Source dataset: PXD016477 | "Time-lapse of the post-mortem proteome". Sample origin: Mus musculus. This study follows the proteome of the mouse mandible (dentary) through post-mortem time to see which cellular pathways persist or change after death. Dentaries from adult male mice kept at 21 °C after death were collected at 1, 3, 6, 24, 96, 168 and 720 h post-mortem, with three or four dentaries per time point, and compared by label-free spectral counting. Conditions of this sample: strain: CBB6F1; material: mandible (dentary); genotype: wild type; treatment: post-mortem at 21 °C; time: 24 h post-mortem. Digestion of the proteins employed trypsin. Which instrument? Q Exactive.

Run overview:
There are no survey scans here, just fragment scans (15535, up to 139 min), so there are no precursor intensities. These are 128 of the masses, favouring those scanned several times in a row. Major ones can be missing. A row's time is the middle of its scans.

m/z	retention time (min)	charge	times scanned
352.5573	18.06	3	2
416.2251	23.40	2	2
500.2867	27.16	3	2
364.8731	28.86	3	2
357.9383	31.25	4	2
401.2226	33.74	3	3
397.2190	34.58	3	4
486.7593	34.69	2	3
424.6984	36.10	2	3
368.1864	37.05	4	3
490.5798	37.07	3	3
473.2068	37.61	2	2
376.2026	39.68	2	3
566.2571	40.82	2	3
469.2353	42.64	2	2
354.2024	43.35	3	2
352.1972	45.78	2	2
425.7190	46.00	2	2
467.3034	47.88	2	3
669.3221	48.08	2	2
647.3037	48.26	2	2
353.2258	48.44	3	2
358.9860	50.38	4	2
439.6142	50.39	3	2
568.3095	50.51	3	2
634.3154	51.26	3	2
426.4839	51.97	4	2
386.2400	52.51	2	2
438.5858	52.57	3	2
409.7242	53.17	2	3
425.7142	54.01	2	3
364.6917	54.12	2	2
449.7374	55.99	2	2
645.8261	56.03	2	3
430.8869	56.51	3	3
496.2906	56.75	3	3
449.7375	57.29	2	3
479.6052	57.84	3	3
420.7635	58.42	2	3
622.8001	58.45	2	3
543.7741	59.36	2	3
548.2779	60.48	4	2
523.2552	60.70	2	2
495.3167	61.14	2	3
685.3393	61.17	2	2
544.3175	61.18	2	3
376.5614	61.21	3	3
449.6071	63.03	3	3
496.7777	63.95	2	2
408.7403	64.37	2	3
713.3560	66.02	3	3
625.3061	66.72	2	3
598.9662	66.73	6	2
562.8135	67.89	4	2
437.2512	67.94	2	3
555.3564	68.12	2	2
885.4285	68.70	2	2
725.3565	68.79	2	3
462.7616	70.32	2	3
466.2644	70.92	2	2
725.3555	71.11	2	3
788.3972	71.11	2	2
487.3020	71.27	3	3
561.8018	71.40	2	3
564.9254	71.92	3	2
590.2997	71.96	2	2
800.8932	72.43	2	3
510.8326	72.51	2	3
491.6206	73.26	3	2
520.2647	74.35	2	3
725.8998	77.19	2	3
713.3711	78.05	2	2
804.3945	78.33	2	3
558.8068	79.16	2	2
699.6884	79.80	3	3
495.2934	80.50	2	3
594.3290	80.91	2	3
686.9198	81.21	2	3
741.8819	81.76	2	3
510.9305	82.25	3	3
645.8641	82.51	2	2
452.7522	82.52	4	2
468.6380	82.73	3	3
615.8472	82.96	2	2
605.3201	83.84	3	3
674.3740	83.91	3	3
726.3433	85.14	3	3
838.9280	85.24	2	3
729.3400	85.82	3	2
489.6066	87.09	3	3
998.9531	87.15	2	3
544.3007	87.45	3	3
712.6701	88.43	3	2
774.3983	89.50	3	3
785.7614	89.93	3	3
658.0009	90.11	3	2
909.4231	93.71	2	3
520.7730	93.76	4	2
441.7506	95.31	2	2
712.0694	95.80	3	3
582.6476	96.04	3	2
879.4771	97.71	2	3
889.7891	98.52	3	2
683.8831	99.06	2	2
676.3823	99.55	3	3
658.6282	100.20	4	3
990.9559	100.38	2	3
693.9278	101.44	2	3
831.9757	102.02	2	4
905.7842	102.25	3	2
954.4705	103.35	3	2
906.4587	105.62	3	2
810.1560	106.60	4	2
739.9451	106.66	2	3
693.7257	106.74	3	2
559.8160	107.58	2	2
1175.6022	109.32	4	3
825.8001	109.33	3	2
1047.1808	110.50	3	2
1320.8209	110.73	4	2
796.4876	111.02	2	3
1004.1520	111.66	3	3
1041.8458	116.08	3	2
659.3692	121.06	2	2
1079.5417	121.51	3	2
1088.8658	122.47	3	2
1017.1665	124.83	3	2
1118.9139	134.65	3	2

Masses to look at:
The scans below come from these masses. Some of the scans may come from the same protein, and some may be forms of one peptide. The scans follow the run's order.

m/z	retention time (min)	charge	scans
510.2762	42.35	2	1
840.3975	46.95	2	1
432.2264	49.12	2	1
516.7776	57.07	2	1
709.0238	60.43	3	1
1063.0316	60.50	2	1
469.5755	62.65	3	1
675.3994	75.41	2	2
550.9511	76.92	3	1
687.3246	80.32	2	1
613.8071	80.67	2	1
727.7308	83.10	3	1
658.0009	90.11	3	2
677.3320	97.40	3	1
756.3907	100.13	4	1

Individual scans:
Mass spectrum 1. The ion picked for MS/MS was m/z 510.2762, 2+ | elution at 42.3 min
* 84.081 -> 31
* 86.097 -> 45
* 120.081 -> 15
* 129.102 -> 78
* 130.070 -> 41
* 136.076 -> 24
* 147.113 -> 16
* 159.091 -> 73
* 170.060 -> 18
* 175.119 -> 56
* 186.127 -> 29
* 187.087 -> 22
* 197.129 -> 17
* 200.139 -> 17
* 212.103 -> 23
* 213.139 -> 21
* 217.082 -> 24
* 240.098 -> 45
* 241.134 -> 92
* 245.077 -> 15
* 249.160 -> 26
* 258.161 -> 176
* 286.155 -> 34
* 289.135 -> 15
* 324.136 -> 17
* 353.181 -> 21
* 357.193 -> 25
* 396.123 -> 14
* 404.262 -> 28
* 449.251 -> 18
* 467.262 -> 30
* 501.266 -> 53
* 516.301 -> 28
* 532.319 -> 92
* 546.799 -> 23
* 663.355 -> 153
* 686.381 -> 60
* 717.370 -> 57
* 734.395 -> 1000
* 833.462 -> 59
Fragment assignments: 175.119 [y(1) +R], 404.262 [y(3) +TK], 532.319 [y(4) +Q], 663.355 [y(5) +M], 734.395 [y(6) +A], 833.462 [y(7) +V], 286.155 [b(2) +WV], 357.193 [b(3) +A], 717.370 [y(6)-NH3], 258.161 [a(2)], 501.266 [prec-H2O++], 84.081 [imm K-NH3], 159.091 [imm W]
Candidate: WVAMQTKR (near certain)

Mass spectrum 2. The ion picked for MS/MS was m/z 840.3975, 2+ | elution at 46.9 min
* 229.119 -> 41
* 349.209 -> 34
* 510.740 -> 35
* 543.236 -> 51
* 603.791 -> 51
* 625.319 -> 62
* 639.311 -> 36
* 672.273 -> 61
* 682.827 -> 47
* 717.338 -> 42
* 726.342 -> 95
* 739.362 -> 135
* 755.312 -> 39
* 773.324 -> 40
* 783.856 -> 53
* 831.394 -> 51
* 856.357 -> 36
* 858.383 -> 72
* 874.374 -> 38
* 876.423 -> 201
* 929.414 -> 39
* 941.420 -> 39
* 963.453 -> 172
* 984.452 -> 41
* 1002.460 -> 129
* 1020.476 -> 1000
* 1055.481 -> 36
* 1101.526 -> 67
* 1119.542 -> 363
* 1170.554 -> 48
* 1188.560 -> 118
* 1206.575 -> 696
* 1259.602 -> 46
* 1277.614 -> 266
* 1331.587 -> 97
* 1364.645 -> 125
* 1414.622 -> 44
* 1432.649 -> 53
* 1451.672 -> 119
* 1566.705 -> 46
Fragment assignments: 349.209 [y(3) +TTK], 625.319 [y(5) +FE], 739.362 [y(6) +N], 876.423 [y(7) +H], 963.453 [y(8) +S], 1020.476 [y(9) +G], 510.740 [y(9)++], 1119.542 [y(10) +V], 1206.575 [y(11) +S], 603.791 [y(11)++], 1277.614 [y(12) +A], 639.311 [y(12)++], 1364.645 [y(13) +S], 682.827 [y(13)++], 1451.672 [y(14) +S], 726.342 [y(14)++], 1566.705 [y(15) +D], 783.856 [y(15)++], 229.119 [b(2) +LD], 717.338 [b(8)], 1055.481 [b(11) +SHN], 1331.587 [b(13) +FE], 1002.460 [y(9)-H2O], 1101.526 [y(10)-H2O], 1188.560 [y(11)-H2O], 1259.602 [y(12)-H2O], 543.236 [b(6)-H2O], 1414.622 [b(14)-H2O], 831.394 [prec-H2O++]
Candidate: LDSSASVGSHNFETTK (near certain)

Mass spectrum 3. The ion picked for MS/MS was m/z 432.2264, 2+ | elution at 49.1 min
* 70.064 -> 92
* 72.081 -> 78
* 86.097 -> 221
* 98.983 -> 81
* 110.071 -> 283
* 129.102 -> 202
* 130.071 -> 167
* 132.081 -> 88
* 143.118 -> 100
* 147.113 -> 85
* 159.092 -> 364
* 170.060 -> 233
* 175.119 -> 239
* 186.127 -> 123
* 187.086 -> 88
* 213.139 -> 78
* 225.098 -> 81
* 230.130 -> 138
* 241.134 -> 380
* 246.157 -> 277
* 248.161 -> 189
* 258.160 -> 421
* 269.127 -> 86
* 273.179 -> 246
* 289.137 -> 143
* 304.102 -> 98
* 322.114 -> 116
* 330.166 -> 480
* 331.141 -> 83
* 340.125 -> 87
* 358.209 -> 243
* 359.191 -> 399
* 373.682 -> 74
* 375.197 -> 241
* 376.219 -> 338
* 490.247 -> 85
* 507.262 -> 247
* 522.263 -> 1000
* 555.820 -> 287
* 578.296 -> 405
Compared with scan 1, the neutral mass is about 156.10 Da lighter. Shifted by that mass: that scan's y(3) to 248.161 (y(2) here), y(4) to 376.219 (y(3) here), y(5) to 507.262 (y(4) here), y(6) to 578.296 (y(5) here).
Fragment assignments: 147.113 [y(1) +K], 248.161 [y(2) +T], 376.219 [y(3) +Q], 507.262 [y(4) +M], 578.296 [y(5) +A], 129.102 [y(1)-H2O], 358.209 [y(3)-H2O], 359.191 [y(3)-NH3], 258.160 [a(2)], 331.141 [internal AMQ], 72.081 [imm V], 159.092 [imm W]
Candidate: WVAMQTK (near certain)

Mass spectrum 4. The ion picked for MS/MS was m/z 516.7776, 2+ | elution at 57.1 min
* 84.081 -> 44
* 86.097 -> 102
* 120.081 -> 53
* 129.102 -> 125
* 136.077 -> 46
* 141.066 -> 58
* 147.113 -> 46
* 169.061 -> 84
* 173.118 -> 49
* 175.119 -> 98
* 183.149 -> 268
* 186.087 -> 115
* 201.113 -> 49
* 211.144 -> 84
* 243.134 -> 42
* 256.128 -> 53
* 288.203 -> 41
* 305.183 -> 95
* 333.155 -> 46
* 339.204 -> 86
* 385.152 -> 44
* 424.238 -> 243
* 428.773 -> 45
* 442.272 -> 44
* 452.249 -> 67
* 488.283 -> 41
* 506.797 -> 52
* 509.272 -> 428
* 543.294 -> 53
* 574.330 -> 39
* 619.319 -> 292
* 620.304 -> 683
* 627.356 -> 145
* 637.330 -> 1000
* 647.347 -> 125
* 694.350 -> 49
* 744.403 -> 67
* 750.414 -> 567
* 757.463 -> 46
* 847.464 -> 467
Fragment assignments: 147.113 [y(1) +K], 305.183 [y(3) +SA], 452.249 [y(4) +F], 509.272 [y(5) +G], 637.330 [y(6) +Q], 750.414 [y(7) +I], 847.464 [y(8) +P], 424.238 [y(8)++], 186.087 [b(2) +AN], 129.102 [y(1)-H2O], 619.319 [y(6)-H2O], 620.304 [y(6)-NH3], 169.061 [b(2)-NH3], 183.149 [internal PI-CO], 211.144 [internal PI], 333.155 [internal QGF], 339.204 [internal PIQ], 543.294 [internal PIQGF], 84.081 [imm K-NH3], 86.097 [imm L/I], 120.081 [imm F]
Candidate: ANPIQGFSAK (near certain)

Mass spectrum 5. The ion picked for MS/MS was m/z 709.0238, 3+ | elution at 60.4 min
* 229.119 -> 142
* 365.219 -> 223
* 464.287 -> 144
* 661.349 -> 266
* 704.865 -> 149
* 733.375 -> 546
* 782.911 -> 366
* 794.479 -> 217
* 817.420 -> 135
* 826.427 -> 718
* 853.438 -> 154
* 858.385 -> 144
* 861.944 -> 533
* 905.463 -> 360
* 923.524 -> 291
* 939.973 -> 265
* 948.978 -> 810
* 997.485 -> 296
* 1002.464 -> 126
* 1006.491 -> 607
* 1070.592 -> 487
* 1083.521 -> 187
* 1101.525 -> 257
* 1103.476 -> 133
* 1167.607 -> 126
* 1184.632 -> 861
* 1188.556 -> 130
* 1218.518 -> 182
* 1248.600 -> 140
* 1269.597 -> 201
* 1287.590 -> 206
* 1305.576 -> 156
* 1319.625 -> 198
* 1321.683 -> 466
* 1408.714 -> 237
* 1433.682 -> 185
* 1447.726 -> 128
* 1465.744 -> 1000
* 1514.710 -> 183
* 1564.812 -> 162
Compared with scan 2, this peptide measures about 445.27 Da heavier. Shared peaks include that scan's b(2). Shifted by that mass: scan 2's y(3) to 794.479 (y(7) here), y(5) to 1070.592 (y(9) here), y(6) to 1184.632 (y(10) here), y(7) to 1321.683 (y(11) here), y(8) to 1408.714 (y(12) here).
Fragment assignments: 365.219 [y(3) +FAK], 464.287 [y(4) +V], 794.479 [y(7) +TTK], 923.524 [y(8) +E], 1070.592 [y(9) +F], 1184.632 [y(10) +N], 1321.683 [y(11) +H], 661.349 [y(11)++], 1408.714 [y(12) +S], 704.865 [y(12)++], 1465.744 [y(13) +G], 733.375 [y(13)++], 1564.812 [y(14) +V], 782.911 [y(14)++], 826.427 [y(15)++ +S], 861.944 [y(16)++ +A], 905.463 [y(17)++ +S], 948.978 [y(18)++ +S], 1006.491 [y(19)++ +D], 229.119 [b(2) +LD], 1167.607 [y(10)-NH3], 1447.726 [y(13)-H2O], 817.420 [y(15)-H2O++], 853.438 [y(16)-NH3++], 939.973 [y(18)-H2O++], 997.485 [y(19)-H2O++]
Candidate: LDSSASVGSHNFETTKVFAK (near certain)

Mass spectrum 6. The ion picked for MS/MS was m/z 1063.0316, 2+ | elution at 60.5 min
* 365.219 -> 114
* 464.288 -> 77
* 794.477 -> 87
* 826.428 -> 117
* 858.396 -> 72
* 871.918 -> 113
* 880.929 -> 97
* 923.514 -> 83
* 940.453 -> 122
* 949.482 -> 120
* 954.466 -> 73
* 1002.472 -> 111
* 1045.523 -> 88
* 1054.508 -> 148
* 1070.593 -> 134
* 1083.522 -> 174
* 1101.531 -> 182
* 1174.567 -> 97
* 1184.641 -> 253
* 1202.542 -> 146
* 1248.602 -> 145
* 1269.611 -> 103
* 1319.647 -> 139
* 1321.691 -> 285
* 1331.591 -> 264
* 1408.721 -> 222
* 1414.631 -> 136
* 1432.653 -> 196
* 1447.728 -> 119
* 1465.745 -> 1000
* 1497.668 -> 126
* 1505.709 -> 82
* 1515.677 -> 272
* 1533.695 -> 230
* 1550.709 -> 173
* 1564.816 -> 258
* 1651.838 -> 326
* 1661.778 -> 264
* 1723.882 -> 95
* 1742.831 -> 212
The same neutral mass as scan 5, in a different charge state and at about the same time. The peaks in common include that scan's y(8), y(9), y(10), y(11), y(12), y(13), y(14) and y(15)++.
Fragment assignments: 365.219 [y(3) +FAK], 464.288 [y(4) +V], 794.477 [y(7) +TTK], 923.514 [y(8) +E], 1070.593 [y(9) +F], 1184.641 [y(10) +N], 1321.691 [y(11) +H], 1408.721 [y(12) +S], 1465.745 [y(13) +G], 1564.816 [y(14) +V], 1651.838 [y(15) +S], 826.428 [y(15)++], 1202.542 [b(12)], 1331.591 [b(13) +E], 1432.653 [b(14) +T], 1533.695 [b(15) +T], 1661.778 [b(16) +K], 880.929 [b(17)++ +V], 954.466 [b(18)++ +F], 1447.728 [y(13)-H2O], 940.453 [y(18)-NH3++], 1414.631 [b(14)-H2O], 1515.677 [b(15)-H2O], 1742.831 [b(17)-H2O], 871.918 [b(17)-H2O++], 1054.508 [prec-NH3++]
Candidate: LDSSASVGSHNFETTKVFAK (near certain)

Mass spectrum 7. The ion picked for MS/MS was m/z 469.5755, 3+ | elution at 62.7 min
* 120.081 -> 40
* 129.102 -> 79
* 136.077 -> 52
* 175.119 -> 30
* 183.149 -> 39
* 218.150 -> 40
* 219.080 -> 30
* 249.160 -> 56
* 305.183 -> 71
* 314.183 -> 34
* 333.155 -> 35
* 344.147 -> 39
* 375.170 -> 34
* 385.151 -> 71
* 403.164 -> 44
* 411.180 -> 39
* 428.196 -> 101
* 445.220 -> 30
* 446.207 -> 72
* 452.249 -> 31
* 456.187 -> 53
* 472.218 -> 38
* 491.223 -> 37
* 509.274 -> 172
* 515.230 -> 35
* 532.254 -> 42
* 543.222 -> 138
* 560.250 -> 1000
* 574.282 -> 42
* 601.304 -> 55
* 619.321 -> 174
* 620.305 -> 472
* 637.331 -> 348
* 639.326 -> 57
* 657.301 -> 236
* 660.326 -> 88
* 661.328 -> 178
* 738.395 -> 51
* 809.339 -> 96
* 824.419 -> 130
Against scan 4, this peptide measures about 374.16 Da heavier. The peaks in common include scan 4's y(3), y(4), y(5) and y(6). Moved by the same mass: that scan's b(2) to 560.250 (b(5) here).
Fragment assignments: 218.150 [y(2) +AK], 305.183 [y(3) +S], 452.249 [y(4) +F], 509.274 [y(5) +G], 637.331 [y(6) +Q], 375.170 [b(3) +DMK], 446.207 [b(4) +A], 560.250 [b(5) +N], 657.301 [b(6) +P], 129.102 [y(1)-H2O], 619.321 [y(6)-H2O], 620.305 [y(6)-NH3], 428.196 [b(4)-H2O], 543.222 [b(5)-NH3], 219.080 [a(2)], 532.254 [a(5)], 314.183 [internal KAN], 333.155 [internal QGF], 445.220 [internal MKAN], 120.081 [imm F]
Candidate: DMKANPIQGFSAK (near certain)

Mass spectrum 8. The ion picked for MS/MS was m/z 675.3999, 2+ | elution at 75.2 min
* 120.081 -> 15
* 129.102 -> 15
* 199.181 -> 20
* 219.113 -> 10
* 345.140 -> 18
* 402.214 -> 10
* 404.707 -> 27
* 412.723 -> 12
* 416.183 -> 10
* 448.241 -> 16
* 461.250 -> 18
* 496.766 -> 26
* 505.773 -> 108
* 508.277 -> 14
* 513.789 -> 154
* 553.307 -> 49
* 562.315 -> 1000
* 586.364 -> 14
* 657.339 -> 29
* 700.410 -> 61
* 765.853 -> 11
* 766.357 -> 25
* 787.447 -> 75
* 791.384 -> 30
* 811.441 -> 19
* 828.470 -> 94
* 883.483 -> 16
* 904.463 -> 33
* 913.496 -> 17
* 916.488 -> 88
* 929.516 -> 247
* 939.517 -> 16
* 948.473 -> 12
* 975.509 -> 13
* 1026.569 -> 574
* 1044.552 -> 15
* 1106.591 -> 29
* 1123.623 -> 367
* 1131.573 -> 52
Fragment assignments: 586.364 [y(5)], 700.410 [y(6) +N], 828.470 [y(7) +Q], 929.516 [y(8) +T], 1026.569 [y(9) +P], 513.789 [y(9)++], 1123.623 [y(10) +P], 562.315 [y(10)++], 811.441 [y(7)-NH3], 1106.591 [y(10)-NH3], 553.307 [y(10)-H2O++], 199.181 [a(2)]
Candidate: LLPPTQNNRIAL (near certain)

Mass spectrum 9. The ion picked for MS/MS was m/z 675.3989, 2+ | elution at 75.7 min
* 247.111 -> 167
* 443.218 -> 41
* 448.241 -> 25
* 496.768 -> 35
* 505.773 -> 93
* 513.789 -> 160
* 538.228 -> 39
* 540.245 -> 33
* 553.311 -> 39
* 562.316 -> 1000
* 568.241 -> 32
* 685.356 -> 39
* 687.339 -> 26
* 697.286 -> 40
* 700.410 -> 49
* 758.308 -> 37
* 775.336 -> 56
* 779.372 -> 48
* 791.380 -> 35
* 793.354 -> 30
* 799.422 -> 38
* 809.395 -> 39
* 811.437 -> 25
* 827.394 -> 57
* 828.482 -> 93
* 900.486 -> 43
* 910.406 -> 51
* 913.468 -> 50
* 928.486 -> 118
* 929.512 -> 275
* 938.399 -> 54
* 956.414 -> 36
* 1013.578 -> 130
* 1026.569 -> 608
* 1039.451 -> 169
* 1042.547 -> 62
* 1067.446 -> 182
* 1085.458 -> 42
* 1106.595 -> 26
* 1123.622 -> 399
The same precursor as scan 8. Shared peaks include scan 8's y(6), y(8), y(9), y(9)++, y(10) and y(10)++.
Fragment assignments: 700.410 [y(6)], 929.512 [y(8) +TQ], 1026.569 [y(9) +P], 513.789 [y(9)++], 1123.622 [y(10) +P], 562.316 [y(10)++], 811.437 [y(7)-NH3], 1106.595 [y(10)-NH3], 553.311 [y(10)-H2O++]
Candidate: LLPPTQNNRIAL (very likely)

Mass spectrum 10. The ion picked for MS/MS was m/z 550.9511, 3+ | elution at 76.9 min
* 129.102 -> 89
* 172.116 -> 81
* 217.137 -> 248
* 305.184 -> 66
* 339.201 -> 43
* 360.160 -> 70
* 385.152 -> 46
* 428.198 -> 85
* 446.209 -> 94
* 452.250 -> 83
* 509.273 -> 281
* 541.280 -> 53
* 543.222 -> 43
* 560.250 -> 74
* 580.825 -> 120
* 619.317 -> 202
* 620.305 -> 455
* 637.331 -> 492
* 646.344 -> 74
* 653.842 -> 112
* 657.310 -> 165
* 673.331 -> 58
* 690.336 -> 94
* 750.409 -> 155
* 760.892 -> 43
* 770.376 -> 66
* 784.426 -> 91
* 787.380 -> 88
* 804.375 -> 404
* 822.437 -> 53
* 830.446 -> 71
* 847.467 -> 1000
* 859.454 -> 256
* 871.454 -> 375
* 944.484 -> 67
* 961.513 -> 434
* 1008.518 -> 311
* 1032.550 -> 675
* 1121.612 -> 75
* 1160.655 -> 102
Compared with scan 7, this peptide measures about 244.13 Da heavier. The peaks in common include that scan's y(3), y(4), y(5) and y(6). Shifted by that mass: scan 7's b(4) to 690.336 (b(6) here), b(5) to 804.375 (b(7) here).
Fragment assignments: 305.184 [y(3) +SAK], 452.250 [y(4) +F], 509.273 [y(5) +G], 637.331 [y(6) +Q], 750.409 [y(7) +I], 847.467 [y(8) +P], 961.513 [y(9) +N], 1032.550 [y(10) +A], 1160.655 [y(11) +K], 580.825 [y(11)++], 646.344 [y(12)++ +M], 360.160 [b(3) +MLD], 690.336 [b(6) +MKA], 804.375 [b(7) +N], 129.102 [y(1)-H2O], 619.317 [y(6)-H2O], 620.305 [y(6)-NH3], 830.446 [y(8)-NH3], 944.484 [y(9)-NH3], 217.137 [a(2)], 339.201 [internal PIQ], 446.209 [internal DMKA]
Candidate: MLDMKANPIQGFSAK (near certain)

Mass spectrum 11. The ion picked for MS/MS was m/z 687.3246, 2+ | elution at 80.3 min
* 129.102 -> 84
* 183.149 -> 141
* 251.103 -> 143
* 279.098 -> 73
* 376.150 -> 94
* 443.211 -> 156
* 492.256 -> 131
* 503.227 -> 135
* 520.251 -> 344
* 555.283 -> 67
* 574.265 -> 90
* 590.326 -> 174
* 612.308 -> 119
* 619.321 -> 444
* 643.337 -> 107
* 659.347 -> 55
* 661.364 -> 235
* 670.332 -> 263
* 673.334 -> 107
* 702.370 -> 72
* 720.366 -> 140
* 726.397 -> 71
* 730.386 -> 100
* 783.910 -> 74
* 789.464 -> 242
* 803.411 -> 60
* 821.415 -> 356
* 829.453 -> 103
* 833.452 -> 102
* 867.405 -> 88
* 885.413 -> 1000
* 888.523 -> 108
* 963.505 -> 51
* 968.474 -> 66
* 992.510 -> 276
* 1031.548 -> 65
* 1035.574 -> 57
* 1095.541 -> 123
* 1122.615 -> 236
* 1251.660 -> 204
Fragment assignments: 503.227 [y(4)], 574.265 [y(5) +A], 673.334 [y(6) +V], 885.413 [y(8) +PD], 443.211 [y(8)++], 1095.541 [y(10) +PL], 279.098 [b(2) +DY], 376.150 [b(3) +P], 821.415 [y(8)-CH4SO], 867.405 [y(8)-H2O], 1031.548 [y(10)-CH4SO], 251.103 [a(2)], 520.251 [internal PDVAH], 619.321 [internal PDVAHV]
Candidate: DYPLPDVAHVTM[Oxidation] (likely) / DYPLPDVAH[Oxidation]VTM (long shot)
The peaks do not settle the modification site.

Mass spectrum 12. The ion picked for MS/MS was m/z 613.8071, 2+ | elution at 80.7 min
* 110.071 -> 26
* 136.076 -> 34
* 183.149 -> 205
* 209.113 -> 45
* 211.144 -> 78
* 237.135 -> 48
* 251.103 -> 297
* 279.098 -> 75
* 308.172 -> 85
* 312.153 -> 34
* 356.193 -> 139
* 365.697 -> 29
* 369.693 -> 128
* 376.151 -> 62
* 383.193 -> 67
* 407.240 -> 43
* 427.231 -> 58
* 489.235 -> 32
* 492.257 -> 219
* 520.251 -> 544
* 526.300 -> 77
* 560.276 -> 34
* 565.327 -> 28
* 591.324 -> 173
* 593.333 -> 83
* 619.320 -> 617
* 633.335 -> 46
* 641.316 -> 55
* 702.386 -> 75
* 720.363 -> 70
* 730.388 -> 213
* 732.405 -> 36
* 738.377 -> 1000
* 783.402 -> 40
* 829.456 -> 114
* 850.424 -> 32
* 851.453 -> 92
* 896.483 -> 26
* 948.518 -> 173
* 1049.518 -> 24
Fragment assignments: 356.193 [y(3) +HVT], 427.231 [y(4) +A], 526.300 [y(5) +V], 738.377 [y(7) +PD], 369.693 [y(7)++], 948.518 [y(9) +PL], 279.098 [b(2) +DY], 376.151 [b(3) +P], 489.235 [b(4) +L], 720.363 [y(7)-H2O], 251.103 [a(2)], 183.149 [internal PL-CO], 211.144 [internal PL], 237.135 [internal HV], 308.172 [internal VAH], 383.193 [internal PDVA], 407.240 [internal VAHV], 520.251 [internal PDVAH], 593.333 [internal PLPDVA], 619.320 [internal PDVAHV], 110.071 [imm H], 136.076 [imm Y]
Candidate: DYPLPDVAHVT (near certain)

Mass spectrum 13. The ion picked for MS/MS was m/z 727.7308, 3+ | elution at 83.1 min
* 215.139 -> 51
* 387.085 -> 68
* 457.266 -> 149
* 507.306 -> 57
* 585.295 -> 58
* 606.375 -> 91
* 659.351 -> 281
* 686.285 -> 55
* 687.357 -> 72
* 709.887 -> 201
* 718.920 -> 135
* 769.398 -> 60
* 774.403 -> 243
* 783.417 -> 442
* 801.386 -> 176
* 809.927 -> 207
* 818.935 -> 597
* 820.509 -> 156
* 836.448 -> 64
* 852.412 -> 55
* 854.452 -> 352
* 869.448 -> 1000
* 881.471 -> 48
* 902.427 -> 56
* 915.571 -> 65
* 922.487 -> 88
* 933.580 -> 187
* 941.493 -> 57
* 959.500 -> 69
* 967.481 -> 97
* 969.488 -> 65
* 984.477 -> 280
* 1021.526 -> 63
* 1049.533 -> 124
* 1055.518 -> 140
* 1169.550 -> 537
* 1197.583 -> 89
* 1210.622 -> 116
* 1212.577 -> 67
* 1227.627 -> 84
Fragment assignments: 507.306 [b(5)], 606.375 [b(6) +V], 820.509 [b(8) +LT], 783.417 [b(15)++], 818.935 [b(16)++ +A], 854.452 [b(17)++ +A], 709.887 [b(14)-H2O++], 774.403 [b(15)-H2O++], 809.927 [b(16)-H2O++], 215.139 [internal LT]
Candidate: AVHKAVLTIDETGTEAAAATVL (very likely)

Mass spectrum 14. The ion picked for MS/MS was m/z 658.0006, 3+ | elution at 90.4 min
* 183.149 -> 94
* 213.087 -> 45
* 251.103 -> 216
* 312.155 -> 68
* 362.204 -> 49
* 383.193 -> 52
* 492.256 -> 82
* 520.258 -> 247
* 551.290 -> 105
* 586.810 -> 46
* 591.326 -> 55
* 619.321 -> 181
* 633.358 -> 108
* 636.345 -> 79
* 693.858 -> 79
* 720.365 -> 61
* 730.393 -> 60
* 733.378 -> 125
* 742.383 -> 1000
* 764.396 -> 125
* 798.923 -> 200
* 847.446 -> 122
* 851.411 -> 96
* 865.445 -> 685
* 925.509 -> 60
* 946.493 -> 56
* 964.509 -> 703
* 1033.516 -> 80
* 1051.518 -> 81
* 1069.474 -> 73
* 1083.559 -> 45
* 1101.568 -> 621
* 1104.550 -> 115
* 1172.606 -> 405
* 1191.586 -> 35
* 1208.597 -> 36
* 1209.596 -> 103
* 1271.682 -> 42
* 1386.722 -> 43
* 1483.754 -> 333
Against scan 12, this peptide measures about 745.38 Da heavier. Shifted by that mass, divided by the ion's charge: scan 12's y(3) to 1101.568 (y(10) here), y(4) to 1172.606 (y(11) here), y(5) to 1271.682 (y(12) here), y(7) to 1483.754 (y(14) here), y(7)++ to 742.383 (y(14)++ here).
Fragment assignments: 362.204 [y(3) +SQK], 633.358 [y(6) +LSA], 764.396 [y(7) +M], 865.445 [y(8) +T], 964.509 [y(9) +V], 1101.568 [y(10) +H], 551.290 [y(10)++], 1172.606 [y(11) +A], 586.810 [y(11)++], 1271.682 [y(12) +V], 636.345 [y(12)++], 1386.722 [y(13) +D], 693.858 [y(13)++], 1483.754 [y(14) +P], 742.383 [y(14)++], 798.923 [y(15)++ +L], 847.446 [y(16)++ +P], 1208.597 [b(11)], 946.493 [y(9)-H2O], 1083.559 [y(10)-H2O], 733.378 [y(14)-H2O++], 251.103 [a(2)], 213.087 [internal PD], 312.155 [internal PDV], 383.193 [internal PDVA], 619.321 [internal PDVAHV]
Candidate: DYPLPDVAHVTMLSASQK (near certain)

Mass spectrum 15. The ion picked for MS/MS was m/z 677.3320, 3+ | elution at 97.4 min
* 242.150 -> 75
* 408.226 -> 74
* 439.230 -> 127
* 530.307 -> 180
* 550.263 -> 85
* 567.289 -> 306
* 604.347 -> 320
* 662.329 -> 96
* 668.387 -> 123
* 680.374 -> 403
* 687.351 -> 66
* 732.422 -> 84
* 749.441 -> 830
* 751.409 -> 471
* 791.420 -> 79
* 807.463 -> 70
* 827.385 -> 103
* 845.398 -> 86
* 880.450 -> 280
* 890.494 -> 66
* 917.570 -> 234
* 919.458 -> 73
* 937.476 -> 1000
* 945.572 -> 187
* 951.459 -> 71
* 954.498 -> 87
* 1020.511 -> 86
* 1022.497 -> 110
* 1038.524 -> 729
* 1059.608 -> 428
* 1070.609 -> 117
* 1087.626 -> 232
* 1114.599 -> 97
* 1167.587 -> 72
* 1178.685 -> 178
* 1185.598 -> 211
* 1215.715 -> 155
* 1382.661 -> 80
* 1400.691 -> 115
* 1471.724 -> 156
Fragment assignments: 439.230 [y(3) +YTR], 567.289 [y(4) +Q], 680.374 [y(5) +L], 751.409 [y(6) +A], 880.450 [y(7) +E], 937.476 [y(8) +G], 1038.524 [y(9) +T], 1185.598 [y(10) +F], 1400.691 [y(13) +GGT], 1471.724 [y(14) +A], 242.150 [b(2) +LQ], 845.398 [b(8)], 550.263 [y(4)-NH3], 919.458 [y(8)-H2O], 1020.511 [y(9)-H2O], 1167.587 [y(10)-H2O], 1382.661 [y(13)-H2O], 827.385 [b(8)-H2O]
Candidate: LQWMAGGTFTGEALQYTR (near certain)

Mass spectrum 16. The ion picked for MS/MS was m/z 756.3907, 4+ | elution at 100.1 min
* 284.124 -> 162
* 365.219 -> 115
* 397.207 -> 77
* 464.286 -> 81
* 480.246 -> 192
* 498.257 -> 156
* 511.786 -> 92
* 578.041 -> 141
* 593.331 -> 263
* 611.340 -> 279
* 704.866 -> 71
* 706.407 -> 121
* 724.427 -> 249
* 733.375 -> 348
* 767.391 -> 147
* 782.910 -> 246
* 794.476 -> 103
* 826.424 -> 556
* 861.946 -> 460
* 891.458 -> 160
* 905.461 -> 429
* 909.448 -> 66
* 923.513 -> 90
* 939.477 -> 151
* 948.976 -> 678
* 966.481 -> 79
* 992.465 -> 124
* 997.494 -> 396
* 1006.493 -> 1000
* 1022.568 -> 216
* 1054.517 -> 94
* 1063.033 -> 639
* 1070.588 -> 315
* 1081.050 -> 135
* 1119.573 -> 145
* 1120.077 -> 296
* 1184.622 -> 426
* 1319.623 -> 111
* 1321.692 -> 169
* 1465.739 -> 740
Against scan 5, the neutral mass is about 897.48 Da heavier. The peaks in common include scan 5's y(13), y(13)++, y(14)++, y(15)++, y(16)++, y(17)++, y(18)++ and y(19)++.
Fragment assignments: 365.219 [y(3) +FAK], 464.286 [y(4) +V], 794.476 [y(7) +TTK], 923.513 [y(8) +E], 1070.588 [y(9) +F], 1184.622 [y(10) +N], 1321.692 [y(11) +H], 704.866 [y(12)++ +S], 1465.739 [y(13) +G], 733.375 [y(13)++], 782.910 [y(14)++ +V], 826.424 [y(15)++ +S], 861.946 [y(16)++ +A], 905.461 [y(17)++ +S], 948.976 [y(18)++ +S], 1006.493 [y(19)++ +D], 1063.033 [y(20)++ +L], 1119.573 [y(21)++ +L], 997.494 [y(19)-H2O++], 1054.517 [y(20)-NH3++], 767.391 [b(8)-H2O], 284.124 [internal PAD], 397.207 [internal PADI], 498.257 [internal PADIT], 611.340 [internal PADITI], 1120.077 [y(21)++ isotope]
Candidate: SSPADITILLDSSASVGSHNFETTKVFAK (near certain)

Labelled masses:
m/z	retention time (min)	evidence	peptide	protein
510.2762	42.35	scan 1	WVAMQTKR	Cox4i1
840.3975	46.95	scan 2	LDSSASVGSHNFETTK	Col6a1
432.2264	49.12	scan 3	WVAMQTK	Cox4i1
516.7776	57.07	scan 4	ANPIQGFSAK	Cox4i1
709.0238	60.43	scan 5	LDSSASVGSHNFETTKVFAK	Col6a1
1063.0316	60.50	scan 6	LDSSASVGSHNFETTKVFAK	Col6a1
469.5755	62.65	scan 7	DMKANPIQGFSAK	Cox4i1
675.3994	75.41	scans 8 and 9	LLPPTQNNRIAL	Col6a1
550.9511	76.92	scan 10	MLDMKANPIQGFSAK	Cox4i1
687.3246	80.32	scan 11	DYPLPDVAHVTM[Oxidation] (site uncertain)	Cox4i1
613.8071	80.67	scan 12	DYPLPDVAHVT	Cox4i1
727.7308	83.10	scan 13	AVHKAVLTIDETGTEAAAATVL	Serpina1d (or a close relative)
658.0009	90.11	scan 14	DYPLPDVAHVTMLSASQK	Cox4i1
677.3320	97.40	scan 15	LQWMAGGTFTGEALQYTR	Col6a1
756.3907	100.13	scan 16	SSPADITILLDSSASVGSHNFETTKVFAK	Col6a1

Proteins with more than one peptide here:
- Scans 1, 3, 4, 7, 10, 11, 12 and 14: 8 peptides of Cytochrome c oxidase subunit 4 isoform 1, mitochondrial (Cox4i1, P19783). These scans cover residues 43-60 and 137-159 of its 169 residues.
- Scans 2, 5, 6, 8, 9, 15 and 16: 5 peptides of Collagen alpha-1(VI) chain (Col6a1, Q04857). These scans cover residues 693-710, 713-724 and 822-850 of its 1025 residues.